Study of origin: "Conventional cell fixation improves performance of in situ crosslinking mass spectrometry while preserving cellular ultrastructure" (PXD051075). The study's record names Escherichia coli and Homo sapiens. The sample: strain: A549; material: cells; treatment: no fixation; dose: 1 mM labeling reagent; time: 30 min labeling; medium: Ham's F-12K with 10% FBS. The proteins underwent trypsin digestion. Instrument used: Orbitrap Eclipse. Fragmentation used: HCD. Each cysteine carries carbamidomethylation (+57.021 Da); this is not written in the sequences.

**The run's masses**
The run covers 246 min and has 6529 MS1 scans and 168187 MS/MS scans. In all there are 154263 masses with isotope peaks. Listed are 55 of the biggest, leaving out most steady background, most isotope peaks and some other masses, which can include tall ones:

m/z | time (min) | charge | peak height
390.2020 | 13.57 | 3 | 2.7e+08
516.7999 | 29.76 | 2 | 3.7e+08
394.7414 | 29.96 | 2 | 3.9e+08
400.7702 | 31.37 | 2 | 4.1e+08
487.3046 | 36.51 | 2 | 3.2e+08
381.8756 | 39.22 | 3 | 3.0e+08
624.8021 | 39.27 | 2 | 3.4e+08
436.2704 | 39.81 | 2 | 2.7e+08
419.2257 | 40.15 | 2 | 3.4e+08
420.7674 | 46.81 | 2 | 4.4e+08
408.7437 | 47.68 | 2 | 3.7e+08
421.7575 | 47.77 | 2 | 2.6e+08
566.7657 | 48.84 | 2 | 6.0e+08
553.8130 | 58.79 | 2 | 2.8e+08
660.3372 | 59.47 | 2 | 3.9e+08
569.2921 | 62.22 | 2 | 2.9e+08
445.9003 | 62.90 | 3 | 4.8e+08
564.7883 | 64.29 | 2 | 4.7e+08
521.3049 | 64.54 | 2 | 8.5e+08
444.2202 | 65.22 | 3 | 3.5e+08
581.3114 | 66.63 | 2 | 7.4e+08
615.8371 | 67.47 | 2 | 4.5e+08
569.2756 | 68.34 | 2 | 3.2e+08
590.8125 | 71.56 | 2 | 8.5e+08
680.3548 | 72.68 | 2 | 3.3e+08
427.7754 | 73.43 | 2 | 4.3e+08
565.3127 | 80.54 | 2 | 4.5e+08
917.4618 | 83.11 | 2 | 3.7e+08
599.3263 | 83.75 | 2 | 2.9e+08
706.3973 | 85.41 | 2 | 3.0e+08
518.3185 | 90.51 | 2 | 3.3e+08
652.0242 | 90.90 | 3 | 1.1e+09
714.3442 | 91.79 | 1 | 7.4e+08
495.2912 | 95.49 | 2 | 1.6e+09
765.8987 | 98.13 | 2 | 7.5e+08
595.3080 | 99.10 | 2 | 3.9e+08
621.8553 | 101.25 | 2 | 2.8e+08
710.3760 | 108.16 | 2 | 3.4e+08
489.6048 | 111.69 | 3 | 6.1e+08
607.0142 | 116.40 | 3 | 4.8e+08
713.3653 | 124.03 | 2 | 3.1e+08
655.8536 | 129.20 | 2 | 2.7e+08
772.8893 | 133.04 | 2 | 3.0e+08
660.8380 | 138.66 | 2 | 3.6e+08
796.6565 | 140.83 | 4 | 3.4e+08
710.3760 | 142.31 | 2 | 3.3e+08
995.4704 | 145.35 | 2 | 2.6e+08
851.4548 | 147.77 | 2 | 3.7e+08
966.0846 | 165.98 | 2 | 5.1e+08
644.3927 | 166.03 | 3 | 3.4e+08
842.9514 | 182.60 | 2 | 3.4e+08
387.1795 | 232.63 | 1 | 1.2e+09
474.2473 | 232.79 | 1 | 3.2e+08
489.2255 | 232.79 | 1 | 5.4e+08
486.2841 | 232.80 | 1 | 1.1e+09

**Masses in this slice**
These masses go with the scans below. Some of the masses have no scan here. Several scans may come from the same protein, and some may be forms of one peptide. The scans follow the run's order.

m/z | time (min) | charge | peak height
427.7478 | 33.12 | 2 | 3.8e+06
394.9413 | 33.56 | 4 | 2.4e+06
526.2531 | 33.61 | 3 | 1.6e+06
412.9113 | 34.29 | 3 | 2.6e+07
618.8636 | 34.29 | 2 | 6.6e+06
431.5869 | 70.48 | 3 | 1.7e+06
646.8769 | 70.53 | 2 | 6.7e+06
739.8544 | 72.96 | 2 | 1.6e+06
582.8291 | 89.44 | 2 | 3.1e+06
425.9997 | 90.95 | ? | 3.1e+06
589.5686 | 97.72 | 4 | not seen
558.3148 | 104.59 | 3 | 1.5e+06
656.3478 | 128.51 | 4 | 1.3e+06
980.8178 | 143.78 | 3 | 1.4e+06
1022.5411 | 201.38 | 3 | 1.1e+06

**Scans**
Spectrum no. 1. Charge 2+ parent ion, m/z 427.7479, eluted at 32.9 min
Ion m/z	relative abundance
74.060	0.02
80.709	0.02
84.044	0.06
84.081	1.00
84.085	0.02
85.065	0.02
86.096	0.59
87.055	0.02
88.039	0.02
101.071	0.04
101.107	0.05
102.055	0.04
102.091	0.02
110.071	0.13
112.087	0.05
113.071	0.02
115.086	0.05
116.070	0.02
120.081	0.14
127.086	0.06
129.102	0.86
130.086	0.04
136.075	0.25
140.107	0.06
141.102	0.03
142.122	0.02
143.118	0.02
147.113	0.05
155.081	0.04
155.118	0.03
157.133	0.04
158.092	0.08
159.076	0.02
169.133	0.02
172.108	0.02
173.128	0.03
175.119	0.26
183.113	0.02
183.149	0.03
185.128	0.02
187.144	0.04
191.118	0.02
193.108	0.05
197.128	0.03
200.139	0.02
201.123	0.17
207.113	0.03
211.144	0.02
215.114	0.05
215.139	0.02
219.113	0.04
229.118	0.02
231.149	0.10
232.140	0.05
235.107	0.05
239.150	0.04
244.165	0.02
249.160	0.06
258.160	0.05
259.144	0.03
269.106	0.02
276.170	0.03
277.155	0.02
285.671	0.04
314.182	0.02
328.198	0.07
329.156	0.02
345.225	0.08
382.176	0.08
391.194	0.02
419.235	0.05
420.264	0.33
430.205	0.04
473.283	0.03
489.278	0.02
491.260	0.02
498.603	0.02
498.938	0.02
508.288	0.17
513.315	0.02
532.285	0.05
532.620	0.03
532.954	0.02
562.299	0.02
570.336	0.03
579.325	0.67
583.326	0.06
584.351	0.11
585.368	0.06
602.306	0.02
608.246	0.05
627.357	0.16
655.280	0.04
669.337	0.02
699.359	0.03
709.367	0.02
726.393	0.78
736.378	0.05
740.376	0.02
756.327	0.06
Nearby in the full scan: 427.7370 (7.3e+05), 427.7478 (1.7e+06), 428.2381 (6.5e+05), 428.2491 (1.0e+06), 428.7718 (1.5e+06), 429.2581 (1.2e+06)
Marked peaks: 84.081 (imm. K-NH3), 726.393 (y6), 579.325 (y5), 86.096 (imm. L/I), 175.119 (y1), 136.075 (imm. Y), 508.288 (y4), 120.081 (imm. F), 158.092 (y1-NH3), 345.225 (y3), 382.176 (int(FAY)), 328.198 (y3-NH3), 215.114 (y2-NH3), 101.107 (a1), 232.140 (y2), 112.087 (imm. R-NH3), 419.235 (precursor-NH3^2), 258.160 (b2-H2O), 259.144 (b2-NH3), 276.170 (b2), 491.260 (y4-NH3), 562.299 (y5-NH3), 709.367 (y6-NH3)
Candidates:
- KFAYLGR (0.99)
From: Large ribosomal subunit protein uL13 (RPL13A, P40429)

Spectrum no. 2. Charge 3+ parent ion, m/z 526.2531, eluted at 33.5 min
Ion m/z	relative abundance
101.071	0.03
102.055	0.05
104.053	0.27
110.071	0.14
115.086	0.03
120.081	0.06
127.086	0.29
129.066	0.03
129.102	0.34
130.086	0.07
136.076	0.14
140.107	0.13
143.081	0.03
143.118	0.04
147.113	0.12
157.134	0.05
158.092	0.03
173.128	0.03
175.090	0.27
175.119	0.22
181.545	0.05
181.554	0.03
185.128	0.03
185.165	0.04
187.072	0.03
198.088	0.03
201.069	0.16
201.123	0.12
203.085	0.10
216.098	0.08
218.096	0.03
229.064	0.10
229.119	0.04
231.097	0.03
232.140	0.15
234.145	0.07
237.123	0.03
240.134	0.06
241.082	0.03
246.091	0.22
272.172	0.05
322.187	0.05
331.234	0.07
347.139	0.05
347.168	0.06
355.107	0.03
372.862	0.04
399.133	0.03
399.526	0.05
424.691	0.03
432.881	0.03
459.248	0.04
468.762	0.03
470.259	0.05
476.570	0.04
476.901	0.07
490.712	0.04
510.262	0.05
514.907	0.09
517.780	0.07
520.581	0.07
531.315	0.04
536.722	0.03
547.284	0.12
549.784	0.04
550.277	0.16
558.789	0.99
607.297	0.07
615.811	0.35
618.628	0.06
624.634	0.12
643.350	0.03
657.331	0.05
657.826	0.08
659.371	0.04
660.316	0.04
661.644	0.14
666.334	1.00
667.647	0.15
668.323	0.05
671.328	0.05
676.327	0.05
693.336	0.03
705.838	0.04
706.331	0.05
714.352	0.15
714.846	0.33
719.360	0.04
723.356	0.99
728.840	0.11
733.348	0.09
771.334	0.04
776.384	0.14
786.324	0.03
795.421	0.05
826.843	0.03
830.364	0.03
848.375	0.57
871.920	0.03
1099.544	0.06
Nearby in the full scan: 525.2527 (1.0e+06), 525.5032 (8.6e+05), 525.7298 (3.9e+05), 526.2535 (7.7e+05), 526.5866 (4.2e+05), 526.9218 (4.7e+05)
Marked peaks: 666.334 (y11^2), 723.356 (y12^2), 558.789 (y9^2), 615.811 (y10^2), 714.846 (y12-NH3^2), 104.053 (imm. M), 246.091 (b2), 175.119 (y1), 550.277 (y9-NH3^2), 714.352 (y12-H2O^2), 776.384 (y6), 110.071 (imm. H), 136.076 (imm. Y), 229.064 (b2-NH3), 216.098 (int(NT)), 657.826 (y11-NH3^2), 520.581 (precursor-NH3^3), 607.297 (y10-NH3^2), 1099.544 (y9-NH3), 120.081 (imm. F), 322.187 (y2), 657.331 (y11-H2O^2), 510.262 (y8^2), 347.139 (b3), 459.248 (y3), 719.360 (y5), 549.784 (y9-H2O^2), 218.096 (a2), 198.088 (int(NT-H2O)), 158.092 (y1-NH3)
Candidates:
- MNTNPSRGPYHFR (0.99)
From: Large ribosomal subunit protein uL13 (RPL13A, P40429)

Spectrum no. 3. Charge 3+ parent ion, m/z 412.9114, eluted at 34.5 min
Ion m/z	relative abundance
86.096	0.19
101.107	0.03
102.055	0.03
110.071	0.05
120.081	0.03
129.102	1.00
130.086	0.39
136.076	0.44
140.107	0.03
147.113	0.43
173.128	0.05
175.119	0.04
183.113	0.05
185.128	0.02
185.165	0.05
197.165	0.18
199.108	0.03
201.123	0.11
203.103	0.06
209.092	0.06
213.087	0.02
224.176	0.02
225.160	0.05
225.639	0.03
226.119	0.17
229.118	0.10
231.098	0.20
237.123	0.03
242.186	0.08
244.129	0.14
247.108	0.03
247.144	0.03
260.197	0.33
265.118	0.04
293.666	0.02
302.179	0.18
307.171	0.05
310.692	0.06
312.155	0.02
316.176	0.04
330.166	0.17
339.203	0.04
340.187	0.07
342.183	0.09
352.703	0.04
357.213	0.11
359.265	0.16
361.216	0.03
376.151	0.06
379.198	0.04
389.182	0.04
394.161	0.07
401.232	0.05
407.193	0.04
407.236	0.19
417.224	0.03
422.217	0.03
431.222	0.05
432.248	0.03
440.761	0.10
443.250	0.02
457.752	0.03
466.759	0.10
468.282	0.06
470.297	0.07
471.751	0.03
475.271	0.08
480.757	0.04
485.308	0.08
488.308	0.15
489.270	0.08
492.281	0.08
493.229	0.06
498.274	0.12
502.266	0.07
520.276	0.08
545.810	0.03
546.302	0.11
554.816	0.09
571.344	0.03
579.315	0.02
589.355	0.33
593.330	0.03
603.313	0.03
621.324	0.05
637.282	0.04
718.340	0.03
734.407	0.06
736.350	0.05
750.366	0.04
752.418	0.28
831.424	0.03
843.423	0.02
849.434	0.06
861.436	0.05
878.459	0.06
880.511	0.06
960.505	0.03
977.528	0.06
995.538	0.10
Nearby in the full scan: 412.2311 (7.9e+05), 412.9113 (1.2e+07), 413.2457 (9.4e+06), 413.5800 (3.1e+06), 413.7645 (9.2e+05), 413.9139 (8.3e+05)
Marked peaks: 129.102 (y1-H2O), 136.076 (imm. Y), 147.113 (y1), 130.086 (y1-NH3), 589.355 (y5), 260.197 (y2), 752.418 (y6), 231.098 (int(TE)), 86.096 (imm. L/I), 407.236 (precursor-NH3^3), 330.166 (int(TEV)), 359.265 (y3), 488.308 (y4), 244.129 (int(DK)), 498.274 (y8^2), 357.213 (b3), 201.123 (int(ID-CO)), 546.302 (y9-NH3^2), 229.118 (int(ID)), 440.761 (y7^2), 995.538 (y8), 554.816 (y9^2), 242.186 (b2), 520.276 (int(IDKY)), 489.270 (b8^2), 485.308 (b4), 340.187 (b3-NH3), 394.161 (int(YTE)), 470.297 (y4-H2O), 977.528 (b8), 376.151 (int(YTE-H2O)), 203.103 (int(TE-CO)), 734.407 (y6-H2O), 468.282 (b4-NH3), 880.511 (y7), 878.459 (b7), 493.229 (int(YTEV)), 861.436 (b7-NH3), 225.160 (b2-NH3), 431.222 (b7-NH3^2), 407.193 (int(DKY)), 480.757 (b8-NH3^2), 316.176 (b5-NH3^2), 339.203 (b3-H2O), 265.118 (int(YT)), 432.248 (y7-NH3^2), 247.108 (int(YT-H2O)), 960.505 (b8-NH3), 545.810 (b9^2), 237.123 (int(YT-CO)), 101.107 (a1), 102.055 (imm. E), 571.344 (y5-H2O), 213.087 (int(TE-H2O)), 312.155 (int(TEV-H2O)), 443.250 (int(TEVL)), 224.176 (b2-H2O)
Candidates:
- KIDKYTEVLK (0.99)
From: Large ribosomal subunit protein uL13 (RPL13A, P40429)

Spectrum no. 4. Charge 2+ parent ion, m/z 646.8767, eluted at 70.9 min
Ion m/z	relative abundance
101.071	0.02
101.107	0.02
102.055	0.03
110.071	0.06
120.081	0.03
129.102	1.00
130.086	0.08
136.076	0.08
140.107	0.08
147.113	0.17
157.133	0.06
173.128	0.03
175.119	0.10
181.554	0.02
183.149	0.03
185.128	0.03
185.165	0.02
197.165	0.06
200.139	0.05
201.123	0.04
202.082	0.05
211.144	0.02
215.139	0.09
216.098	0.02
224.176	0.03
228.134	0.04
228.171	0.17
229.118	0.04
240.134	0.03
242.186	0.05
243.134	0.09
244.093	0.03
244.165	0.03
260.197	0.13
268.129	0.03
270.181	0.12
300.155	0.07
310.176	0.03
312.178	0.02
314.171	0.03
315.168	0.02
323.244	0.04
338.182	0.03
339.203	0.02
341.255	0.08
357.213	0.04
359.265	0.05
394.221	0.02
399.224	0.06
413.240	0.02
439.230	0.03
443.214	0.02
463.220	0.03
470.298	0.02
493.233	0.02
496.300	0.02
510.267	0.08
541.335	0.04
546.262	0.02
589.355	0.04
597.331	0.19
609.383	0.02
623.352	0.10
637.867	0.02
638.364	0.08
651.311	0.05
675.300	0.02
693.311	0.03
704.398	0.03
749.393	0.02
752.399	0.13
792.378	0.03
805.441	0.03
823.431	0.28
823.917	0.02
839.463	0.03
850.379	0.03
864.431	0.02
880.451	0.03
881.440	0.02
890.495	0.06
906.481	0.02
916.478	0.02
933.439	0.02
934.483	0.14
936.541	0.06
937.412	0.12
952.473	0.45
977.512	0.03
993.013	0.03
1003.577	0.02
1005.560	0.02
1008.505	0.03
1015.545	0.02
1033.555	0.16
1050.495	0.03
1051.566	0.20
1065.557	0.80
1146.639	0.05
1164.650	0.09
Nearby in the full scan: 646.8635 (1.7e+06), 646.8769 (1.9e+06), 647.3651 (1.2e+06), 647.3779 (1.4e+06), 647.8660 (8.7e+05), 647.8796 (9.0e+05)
Relative to scan 3, this peptide measures about 56.03 Da heavier. Recurring here: scan 3's b2, b3, y1, y2, y3 and y5. Shifted by that mass: that scan's b4 to 541.335, b7 to 934.483, b8 to 1033.555, y7 to 936.541, y8 to 1051.566.
Marked peaks: 129.102 (y1-H2O), 1051.566 (y8), 147.113 (y1), 1033.555 (b8), 934.483 (b7), 260.197 (y2), 1164.650 (y9), 130.086 (y1-NH3), 341.255 (y3-H2O), 136.076 (imm. Y), 638.364 (precursor-NH3^2), 936.541 (y7), 1146.639 (b9), 242.186 (b2), 359.265 (y3), 357.213 (b3), 589.355 (y5), 541.335 (b4), 102.055 (imm. E), 704.398 (b5), 463.220 (int(DK[Propionyl]Y)), 224.176 (b2-H2O), 805.441 (b6), 916.478 (b7-H2O), 470.298 (y4-H2O), 637.867 (precursor-H2O^2), 1005.560 (a8), 339.203 (b3-H2O), 493.233 (int(YTEV)), 394.221 (b6-H2O^2), 413.240 (int(IDK[Propionyl])), 101.107 (a1), 1015.545 (b8-H2O)
Candidates:
- KIDK[Propionyl]YTEVLK (0.90)
From: Large ribosomal subunit protein uL13 (RPL13A, P40429)

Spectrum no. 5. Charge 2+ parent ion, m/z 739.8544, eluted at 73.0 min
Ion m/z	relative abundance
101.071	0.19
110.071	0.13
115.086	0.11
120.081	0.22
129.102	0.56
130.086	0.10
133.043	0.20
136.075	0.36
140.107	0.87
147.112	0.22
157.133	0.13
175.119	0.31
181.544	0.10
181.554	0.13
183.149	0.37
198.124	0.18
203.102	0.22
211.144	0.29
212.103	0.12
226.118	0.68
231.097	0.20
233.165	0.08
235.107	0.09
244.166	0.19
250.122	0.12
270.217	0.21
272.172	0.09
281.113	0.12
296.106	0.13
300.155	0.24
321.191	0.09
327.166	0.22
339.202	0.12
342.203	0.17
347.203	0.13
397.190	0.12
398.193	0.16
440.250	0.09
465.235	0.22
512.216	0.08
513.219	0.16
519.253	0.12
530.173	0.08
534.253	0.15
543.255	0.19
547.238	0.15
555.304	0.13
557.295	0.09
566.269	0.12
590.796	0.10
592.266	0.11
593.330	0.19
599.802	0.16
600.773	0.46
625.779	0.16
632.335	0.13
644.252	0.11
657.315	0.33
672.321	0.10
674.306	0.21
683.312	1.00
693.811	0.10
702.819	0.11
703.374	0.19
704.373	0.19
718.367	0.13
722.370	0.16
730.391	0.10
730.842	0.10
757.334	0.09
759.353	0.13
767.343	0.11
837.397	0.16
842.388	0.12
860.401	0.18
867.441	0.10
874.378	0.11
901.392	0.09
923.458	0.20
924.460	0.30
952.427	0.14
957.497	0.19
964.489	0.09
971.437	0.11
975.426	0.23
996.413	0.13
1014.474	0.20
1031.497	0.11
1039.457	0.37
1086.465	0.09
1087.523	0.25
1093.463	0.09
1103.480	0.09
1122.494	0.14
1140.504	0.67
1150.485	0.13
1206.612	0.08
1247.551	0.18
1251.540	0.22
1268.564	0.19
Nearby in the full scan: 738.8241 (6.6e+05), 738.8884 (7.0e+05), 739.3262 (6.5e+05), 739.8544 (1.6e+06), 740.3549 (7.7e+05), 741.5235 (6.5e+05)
Marked peaks: 683.312 (y11^2), 1140.504 (y9), 1039.457 (y8), 183.149 (a2), 657.315 (b11^2), 211.144 (b2), 327.166 (int(PQT)), 120.081 (imm. F), 465.235 (y3), 1251.540 (y10-NH3), 674.306 (y11-H2O^2), 1014.474 (b9), 593.330 (y4), 1268.564 (y10), 101.071 (imm. Q), 722.370 (y5), 837.397 (y6), 625.779 (y10-H2O^2), 599.802 (b10^2), 1122.494 (y9-H2O), 952.427 (y7), 281.113 (y2), 339.202 (b3), 644.252 (int(PQTSDD)), 590.796 (b10-H2O^2), 730.842 (precursor-H2O^2), 757.334 (b7), 440.250 (b4), 557.295 (int(DEKK[Propionyl])), 321.191 (b3-H2O)
Candidates:
- LPQTSDDEKK[Propionyl]DF (0.90)
From: SRA stem-loop-interacting RNA-binding protein, mitochondrial (SLIRP, Q9GZT3)

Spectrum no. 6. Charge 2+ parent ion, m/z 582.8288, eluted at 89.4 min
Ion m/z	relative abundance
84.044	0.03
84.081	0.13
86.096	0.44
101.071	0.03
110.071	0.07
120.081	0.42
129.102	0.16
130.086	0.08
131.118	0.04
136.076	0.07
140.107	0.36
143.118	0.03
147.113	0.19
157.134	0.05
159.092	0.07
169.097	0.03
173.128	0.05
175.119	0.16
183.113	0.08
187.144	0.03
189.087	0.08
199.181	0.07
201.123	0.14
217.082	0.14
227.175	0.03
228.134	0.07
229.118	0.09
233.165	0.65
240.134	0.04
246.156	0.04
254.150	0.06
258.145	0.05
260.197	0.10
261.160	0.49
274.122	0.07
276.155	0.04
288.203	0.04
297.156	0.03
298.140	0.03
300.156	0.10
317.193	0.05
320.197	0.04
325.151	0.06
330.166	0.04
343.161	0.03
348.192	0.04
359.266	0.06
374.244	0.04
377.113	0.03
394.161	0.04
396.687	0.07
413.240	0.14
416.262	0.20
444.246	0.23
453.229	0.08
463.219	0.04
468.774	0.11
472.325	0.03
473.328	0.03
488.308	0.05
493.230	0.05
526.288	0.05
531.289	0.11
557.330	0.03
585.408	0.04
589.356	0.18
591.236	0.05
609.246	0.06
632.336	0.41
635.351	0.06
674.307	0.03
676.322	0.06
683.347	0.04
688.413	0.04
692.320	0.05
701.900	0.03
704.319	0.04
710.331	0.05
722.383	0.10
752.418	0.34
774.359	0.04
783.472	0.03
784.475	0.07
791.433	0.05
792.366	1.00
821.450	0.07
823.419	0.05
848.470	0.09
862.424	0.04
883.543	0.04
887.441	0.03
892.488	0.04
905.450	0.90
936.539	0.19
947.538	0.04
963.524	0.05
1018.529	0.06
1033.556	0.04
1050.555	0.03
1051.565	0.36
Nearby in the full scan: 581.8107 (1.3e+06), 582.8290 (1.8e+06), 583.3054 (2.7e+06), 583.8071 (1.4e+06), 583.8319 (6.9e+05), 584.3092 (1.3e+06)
Against scan 4, this peptide measures about 128.10 Da lighter. The peaks in common include scan 4's y1, y2, y3, y5, y7 and y8. Moved by the same mass: scan 4's b3 to 229.118 (b2 here), b4 to 413.240 (b3 here).
Marked peaks: 86.096 (imm. L/I), 1051.565 (y8), 752.418 (y6), 147.113 (y1), 936.539 (y7), 589.356 (y5), 129.102 (y1-H2O), 201.123 (a2), 413.240 (b3), 84.081 (imm. K-NH3), 468.774 (y7^2), 260.197 (y2), 229.118 (b2), 130.086 (y1-NH3), 136.076 (imm. Y), 359.266 (y3), 526.288 (y8^2), 488.308 (y4), 493.230 (int(YTEV)), 394.161 (int(YTE)), 463.219 (int(DK[Propionyl]Y)), 330.166 (int(TEV)), 1033.556 (y8-H2O), 84.044 (imm. E-H2O)
Candidates:
- IDK[Propionyl]YTEVLK (0.90)
From: Large ribosomal subunit protein uL13 (RPL13A, P40429)

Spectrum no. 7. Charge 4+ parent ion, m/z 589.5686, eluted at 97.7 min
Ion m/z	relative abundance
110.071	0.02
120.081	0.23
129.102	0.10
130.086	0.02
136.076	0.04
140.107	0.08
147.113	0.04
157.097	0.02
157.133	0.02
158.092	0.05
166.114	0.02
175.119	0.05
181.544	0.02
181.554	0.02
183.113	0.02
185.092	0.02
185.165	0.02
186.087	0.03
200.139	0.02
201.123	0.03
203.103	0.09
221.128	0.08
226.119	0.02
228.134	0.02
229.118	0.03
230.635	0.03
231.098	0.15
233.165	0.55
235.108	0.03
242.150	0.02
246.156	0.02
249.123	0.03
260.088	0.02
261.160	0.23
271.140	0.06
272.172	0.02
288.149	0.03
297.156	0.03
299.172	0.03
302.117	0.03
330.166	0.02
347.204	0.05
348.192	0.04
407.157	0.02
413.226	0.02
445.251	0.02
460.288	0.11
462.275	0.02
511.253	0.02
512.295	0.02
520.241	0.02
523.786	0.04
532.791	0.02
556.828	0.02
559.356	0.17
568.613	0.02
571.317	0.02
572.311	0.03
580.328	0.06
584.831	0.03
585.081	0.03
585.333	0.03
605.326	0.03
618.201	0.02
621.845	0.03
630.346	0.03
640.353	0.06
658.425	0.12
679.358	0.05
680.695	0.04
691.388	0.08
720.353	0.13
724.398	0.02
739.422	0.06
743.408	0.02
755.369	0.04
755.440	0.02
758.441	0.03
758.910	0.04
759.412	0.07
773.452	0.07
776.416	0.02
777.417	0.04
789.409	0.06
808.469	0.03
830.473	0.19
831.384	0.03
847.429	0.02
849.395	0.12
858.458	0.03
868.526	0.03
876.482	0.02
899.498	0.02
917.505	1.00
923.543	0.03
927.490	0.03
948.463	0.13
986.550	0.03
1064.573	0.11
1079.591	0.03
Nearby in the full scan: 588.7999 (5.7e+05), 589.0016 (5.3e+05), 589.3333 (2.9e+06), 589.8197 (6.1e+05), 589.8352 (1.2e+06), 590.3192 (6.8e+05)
Marked peaks: 739.422 (y6), 640.353 (y5), 175.119 (y1), 158.092 (a2), 923.543 (y7), 299.172 (b3), 186.087 (b2), 858.458 (b15^2), 413.226 (y3), 512.295 (y4), 110.071 (imm. H), 462.275 (y7^2)
Candidates:
- NALQQENHIIDGVK[Propionyl]VQVHTR (0.40)
From: SRA stem-loop-interacting RNA-binding protein, mitochondrial (SLIRP, Q9GZT3), if the peptide is right

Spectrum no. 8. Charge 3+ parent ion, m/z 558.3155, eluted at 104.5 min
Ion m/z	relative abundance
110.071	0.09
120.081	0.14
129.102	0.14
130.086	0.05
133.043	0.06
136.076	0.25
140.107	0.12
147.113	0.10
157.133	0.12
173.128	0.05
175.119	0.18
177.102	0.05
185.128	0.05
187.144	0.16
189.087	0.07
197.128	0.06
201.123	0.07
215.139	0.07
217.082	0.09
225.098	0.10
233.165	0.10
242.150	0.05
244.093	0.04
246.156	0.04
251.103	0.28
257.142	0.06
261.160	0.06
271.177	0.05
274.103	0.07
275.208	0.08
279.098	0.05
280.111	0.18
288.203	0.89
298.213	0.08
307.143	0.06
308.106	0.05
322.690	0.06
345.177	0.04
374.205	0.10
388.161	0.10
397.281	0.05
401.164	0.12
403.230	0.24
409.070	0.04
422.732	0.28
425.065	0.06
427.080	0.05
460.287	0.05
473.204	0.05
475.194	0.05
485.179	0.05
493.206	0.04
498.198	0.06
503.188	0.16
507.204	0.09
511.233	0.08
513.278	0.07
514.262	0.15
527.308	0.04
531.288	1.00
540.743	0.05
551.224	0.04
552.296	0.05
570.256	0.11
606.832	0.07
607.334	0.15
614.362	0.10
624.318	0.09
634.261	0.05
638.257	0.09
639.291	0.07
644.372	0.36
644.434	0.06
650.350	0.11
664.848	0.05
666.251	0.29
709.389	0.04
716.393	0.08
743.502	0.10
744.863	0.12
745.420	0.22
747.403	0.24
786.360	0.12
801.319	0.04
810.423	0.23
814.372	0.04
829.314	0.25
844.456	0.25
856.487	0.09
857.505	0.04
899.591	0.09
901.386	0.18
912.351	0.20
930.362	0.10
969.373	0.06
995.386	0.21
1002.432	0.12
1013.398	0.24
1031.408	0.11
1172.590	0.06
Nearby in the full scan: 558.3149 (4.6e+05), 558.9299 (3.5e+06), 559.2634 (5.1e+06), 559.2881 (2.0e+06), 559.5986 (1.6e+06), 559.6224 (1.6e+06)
Marked peaks: 422.732 (y7^2), 136.076 (imm. Y), 844.456 (y7), 747.403 (y6), 120.081 (imm. F), 129.102 (y1-H2O), 650.350 (y5), 147.113 (y1), 374.205 (y6^2), 716.393 (b6), 298.213 (b2), 275.208 (y2), 397.281 (b3), 130.086 (y1-NH3)
Candidates:
- LK[Propionyl]VFDGIPPPYDKK (0.40)
From: Large ribosomal subunit protein uL13 (RPL13A, P40429) (or a close relative), if the peptide is right

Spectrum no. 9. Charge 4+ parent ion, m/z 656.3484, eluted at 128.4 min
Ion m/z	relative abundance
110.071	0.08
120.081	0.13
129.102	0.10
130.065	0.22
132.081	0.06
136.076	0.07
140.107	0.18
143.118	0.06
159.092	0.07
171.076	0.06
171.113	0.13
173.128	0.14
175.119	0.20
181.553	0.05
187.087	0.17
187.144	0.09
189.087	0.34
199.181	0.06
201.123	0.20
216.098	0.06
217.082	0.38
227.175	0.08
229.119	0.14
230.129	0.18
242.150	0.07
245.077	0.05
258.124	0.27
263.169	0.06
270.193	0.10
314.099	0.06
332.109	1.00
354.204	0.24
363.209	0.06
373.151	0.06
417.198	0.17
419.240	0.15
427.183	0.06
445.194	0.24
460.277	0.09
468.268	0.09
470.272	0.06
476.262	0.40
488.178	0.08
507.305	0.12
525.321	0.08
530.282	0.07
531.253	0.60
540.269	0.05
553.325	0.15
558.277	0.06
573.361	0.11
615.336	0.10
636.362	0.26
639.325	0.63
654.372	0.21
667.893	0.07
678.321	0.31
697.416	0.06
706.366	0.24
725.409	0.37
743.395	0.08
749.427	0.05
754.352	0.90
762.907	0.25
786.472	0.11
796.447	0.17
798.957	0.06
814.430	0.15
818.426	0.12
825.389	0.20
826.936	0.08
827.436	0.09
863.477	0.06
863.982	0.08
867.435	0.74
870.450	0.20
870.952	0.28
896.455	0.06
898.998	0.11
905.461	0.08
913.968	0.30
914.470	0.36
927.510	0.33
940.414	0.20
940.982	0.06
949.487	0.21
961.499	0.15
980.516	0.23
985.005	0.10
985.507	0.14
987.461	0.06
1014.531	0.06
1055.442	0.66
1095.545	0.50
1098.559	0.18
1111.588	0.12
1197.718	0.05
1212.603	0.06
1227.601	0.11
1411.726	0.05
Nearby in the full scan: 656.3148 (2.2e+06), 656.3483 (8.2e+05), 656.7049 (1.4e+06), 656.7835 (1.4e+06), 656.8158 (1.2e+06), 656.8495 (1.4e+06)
Marked peaks: 725.409 (b6), 914.470 (y15^2 13C), 913.968 (y15^2), 870.952 (y14^2 13C), 636.362 (b5-H2O), 762.907 (b13^2), 706.366 (y11^2), 354.204 (b6-H2O^2), 654.372 (b5), 949.487 (y16^2), 175.119 (y1), 870.450 (y14^2), 1098.559 (b10), 796.447 (b7), 814.430 (y7), 961.499 (y8), 553.325 (b4), 985.507 (y17^2 13C), 120.081 (imm. F), 818.426 (y13-NH3^2), 1227.601 (y10), 985.005 (y17^2), 270.193 (b2), 615.336 (y5), 827.436 (y13^2 13C), 468.268 (y4), 110.071 (imm. H), 743.395 (y6), 826.936 (y13^2), 905.461 (y15-NH3^2), 159.092 (imm. W), 363.209 (b6^2), 940.982 (y16-NH3^2), 697.416 (a6), 896.455 (b15-NH3^2), 1411.726 (y11)
Candidates:
- RIPWTAASSQLK[Propionyl]EHFAQFGHVR (0.90)
From: SRA stem-loop-interacting RNA-binding protein, mitochondrial (SLIRP, Q9GZT3)

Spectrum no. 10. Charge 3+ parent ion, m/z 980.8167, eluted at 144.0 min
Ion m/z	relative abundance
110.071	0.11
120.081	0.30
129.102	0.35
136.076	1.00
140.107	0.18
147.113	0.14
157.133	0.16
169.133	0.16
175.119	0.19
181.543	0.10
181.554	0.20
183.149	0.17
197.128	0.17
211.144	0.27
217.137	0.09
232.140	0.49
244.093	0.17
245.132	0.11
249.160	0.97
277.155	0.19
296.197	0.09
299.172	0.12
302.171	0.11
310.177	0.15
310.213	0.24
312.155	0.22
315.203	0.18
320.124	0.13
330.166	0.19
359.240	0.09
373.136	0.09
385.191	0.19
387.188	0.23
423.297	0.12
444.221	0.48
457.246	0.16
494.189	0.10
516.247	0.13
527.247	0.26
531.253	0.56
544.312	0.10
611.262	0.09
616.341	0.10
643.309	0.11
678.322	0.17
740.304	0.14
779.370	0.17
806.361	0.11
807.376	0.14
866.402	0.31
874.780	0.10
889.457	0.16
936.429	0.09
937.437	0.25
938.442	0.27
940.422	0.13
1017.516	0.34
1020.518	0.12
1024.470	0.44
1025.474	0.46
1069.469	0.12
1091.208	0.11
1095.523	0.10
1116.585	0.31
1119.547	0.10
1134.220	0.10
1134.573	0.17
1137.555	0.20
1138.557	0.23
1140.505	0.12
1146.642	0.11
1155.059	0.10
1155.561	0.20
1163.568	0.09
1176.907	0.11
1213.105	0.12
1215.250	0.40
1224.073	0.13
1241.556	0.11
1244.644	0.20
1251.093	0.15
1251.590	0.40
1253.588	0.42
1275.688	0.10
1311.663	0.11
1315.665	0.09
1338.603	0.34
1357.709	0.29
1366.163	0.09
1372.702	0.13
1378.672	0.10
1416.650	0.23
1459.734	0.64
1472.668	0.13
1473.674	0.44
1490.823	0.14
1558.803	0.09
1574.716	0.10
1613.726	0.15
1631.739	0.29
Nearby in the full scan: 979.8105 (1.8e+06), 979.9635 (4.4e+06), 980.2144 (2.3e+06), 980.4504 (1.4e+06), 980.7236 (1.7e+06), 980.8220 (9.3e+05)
Marked peaks: 1338.603 (y11), 120.081 (imm. F), 175.119 (y1), 157.133 (a2), 740.304 (y5), 1224.073 (y22^2), 940.422 (y7), 1140.505 (y9), 1069.469 (y8), 1241.556 (y10), 806.361 (y14^2), 110.071 (imm. H), 1378.672 (y25^2), 611.262 (y4)
Candidates:
- AIPLVLVSGNHDIGN[Deamidated]TPTAETVEEFCR (0.55)
- AIPLVLVSGN[Deamidated]HDIGNTPTAETVEEFCR (0.25)
Localization is not certain.
From: Serine/threonine-protein phosphatase CPPED1 (CPPED1, Q9BRF8)

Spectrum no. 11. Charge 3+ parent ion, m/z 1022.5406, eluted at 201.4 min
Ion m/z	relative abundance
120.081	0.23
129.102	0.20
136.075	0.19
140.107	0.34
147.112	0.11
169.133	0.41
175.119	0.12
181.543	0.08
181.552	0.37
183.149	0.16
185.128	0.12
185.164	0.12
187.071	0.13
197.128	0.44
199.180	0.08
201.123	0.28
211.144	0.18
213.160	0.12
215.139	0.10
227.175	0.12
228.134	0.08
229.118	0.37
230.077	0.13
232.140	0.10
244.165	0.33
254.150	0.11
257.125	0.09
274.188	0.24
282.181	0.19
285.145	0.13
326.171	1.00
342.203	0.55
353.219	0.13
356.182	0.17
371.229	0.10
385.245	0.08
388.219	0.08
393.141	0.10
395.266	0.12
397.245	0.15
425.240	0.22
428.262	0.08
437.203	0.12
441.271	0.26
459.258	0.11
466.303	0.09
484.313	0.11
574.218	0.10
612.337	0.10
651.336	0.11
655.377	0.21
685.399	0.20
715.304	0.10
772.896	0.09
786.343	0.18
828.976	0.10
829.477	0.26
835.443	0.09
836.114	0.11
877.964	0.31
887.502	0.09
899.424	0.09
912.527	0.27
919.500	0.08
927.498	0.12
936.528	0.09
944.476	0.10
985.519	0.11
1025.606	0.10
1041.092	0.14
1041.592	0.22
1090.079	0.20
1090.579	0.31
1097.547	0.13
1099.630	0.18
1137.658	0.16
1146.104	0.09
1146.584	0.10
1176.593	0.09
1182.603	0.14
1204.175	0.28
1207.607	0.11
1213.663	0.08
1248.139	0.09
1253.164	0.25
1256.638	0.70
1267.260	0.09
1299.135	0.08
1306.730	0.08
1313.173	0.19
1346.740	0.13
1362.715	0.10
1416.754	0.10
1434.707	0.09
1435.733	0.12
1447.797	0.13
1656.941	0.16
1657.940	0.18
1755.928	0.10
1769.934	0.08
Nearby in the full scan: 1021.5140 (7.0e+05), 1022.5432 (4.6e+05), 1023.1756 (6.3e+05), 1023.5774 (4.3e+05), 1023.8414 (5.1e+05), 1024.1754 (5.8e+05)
Marked peaks: -
Candidates: no reliable match

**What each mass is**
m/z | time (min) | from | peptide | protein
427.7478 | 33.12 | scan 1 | KFAYLGR | RPL13A
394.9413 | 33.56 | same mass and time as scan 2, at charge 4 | MNTNPSRGPYHFR | RPL13A
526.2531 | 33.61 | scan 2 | MNTNPSRGPYHFR | RPL13A
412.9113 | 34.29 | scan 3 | KIDKYTEVLK | RPL13A
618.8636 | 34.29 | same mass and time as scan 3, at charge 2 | KIDKYTEVLK | RPL13A
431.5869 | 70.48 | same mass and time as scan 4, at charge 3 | KIDK[Propionyl]YTEVLK | RPL13A
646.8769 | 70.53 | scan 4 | KIDK[Propionyl]YTEVLK | RPL13A
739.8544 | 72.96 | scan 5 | LPQTSDDEKK[Propionyl]DF | SLIRP
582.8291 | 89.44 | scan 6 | IDK[Propionyl]YTEVLK | RPL13A
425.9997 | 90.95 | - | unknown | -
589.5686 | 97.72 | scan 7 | NALQQENHIIDGVK[Propionyl]VQVHTR (only a guess) | SLIRP, if the peptide is right
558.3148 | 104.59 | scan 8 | LK[Propionyl]VFDGIPPPYDKK (only a guess) | RPL13A (or a close relative), if the peptide is right
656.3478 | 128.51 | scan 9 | RIPWTAASSQLK[Propionyl]EHFAQFGHVR | SLIRP
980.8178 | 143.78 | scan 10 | AIPLVLVSGNHDIGN[Deamidated]TPTAETVEEFCR (site uncertain) | CPPED1
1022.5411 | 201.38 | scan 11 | unknown | -

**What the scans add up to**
- Scans 1, 2, 3, 4 and 6: 4 peptides of Large ribosomal subunit protein uL13 (RPL13A, P40429). These scans cover residues 62-74, 134-140 and 188-197 of its 203 residues. Scan 8 may belong here too.
- Scans 5 and 9: 2 peptides of SRA stem-loop-interacting RNA-binding protein, mitochondrial (SLIRP, Q9GZT3). These scans cover residues 25-46 and 98-109 of its 109 residues. Scan 7 may belong here too.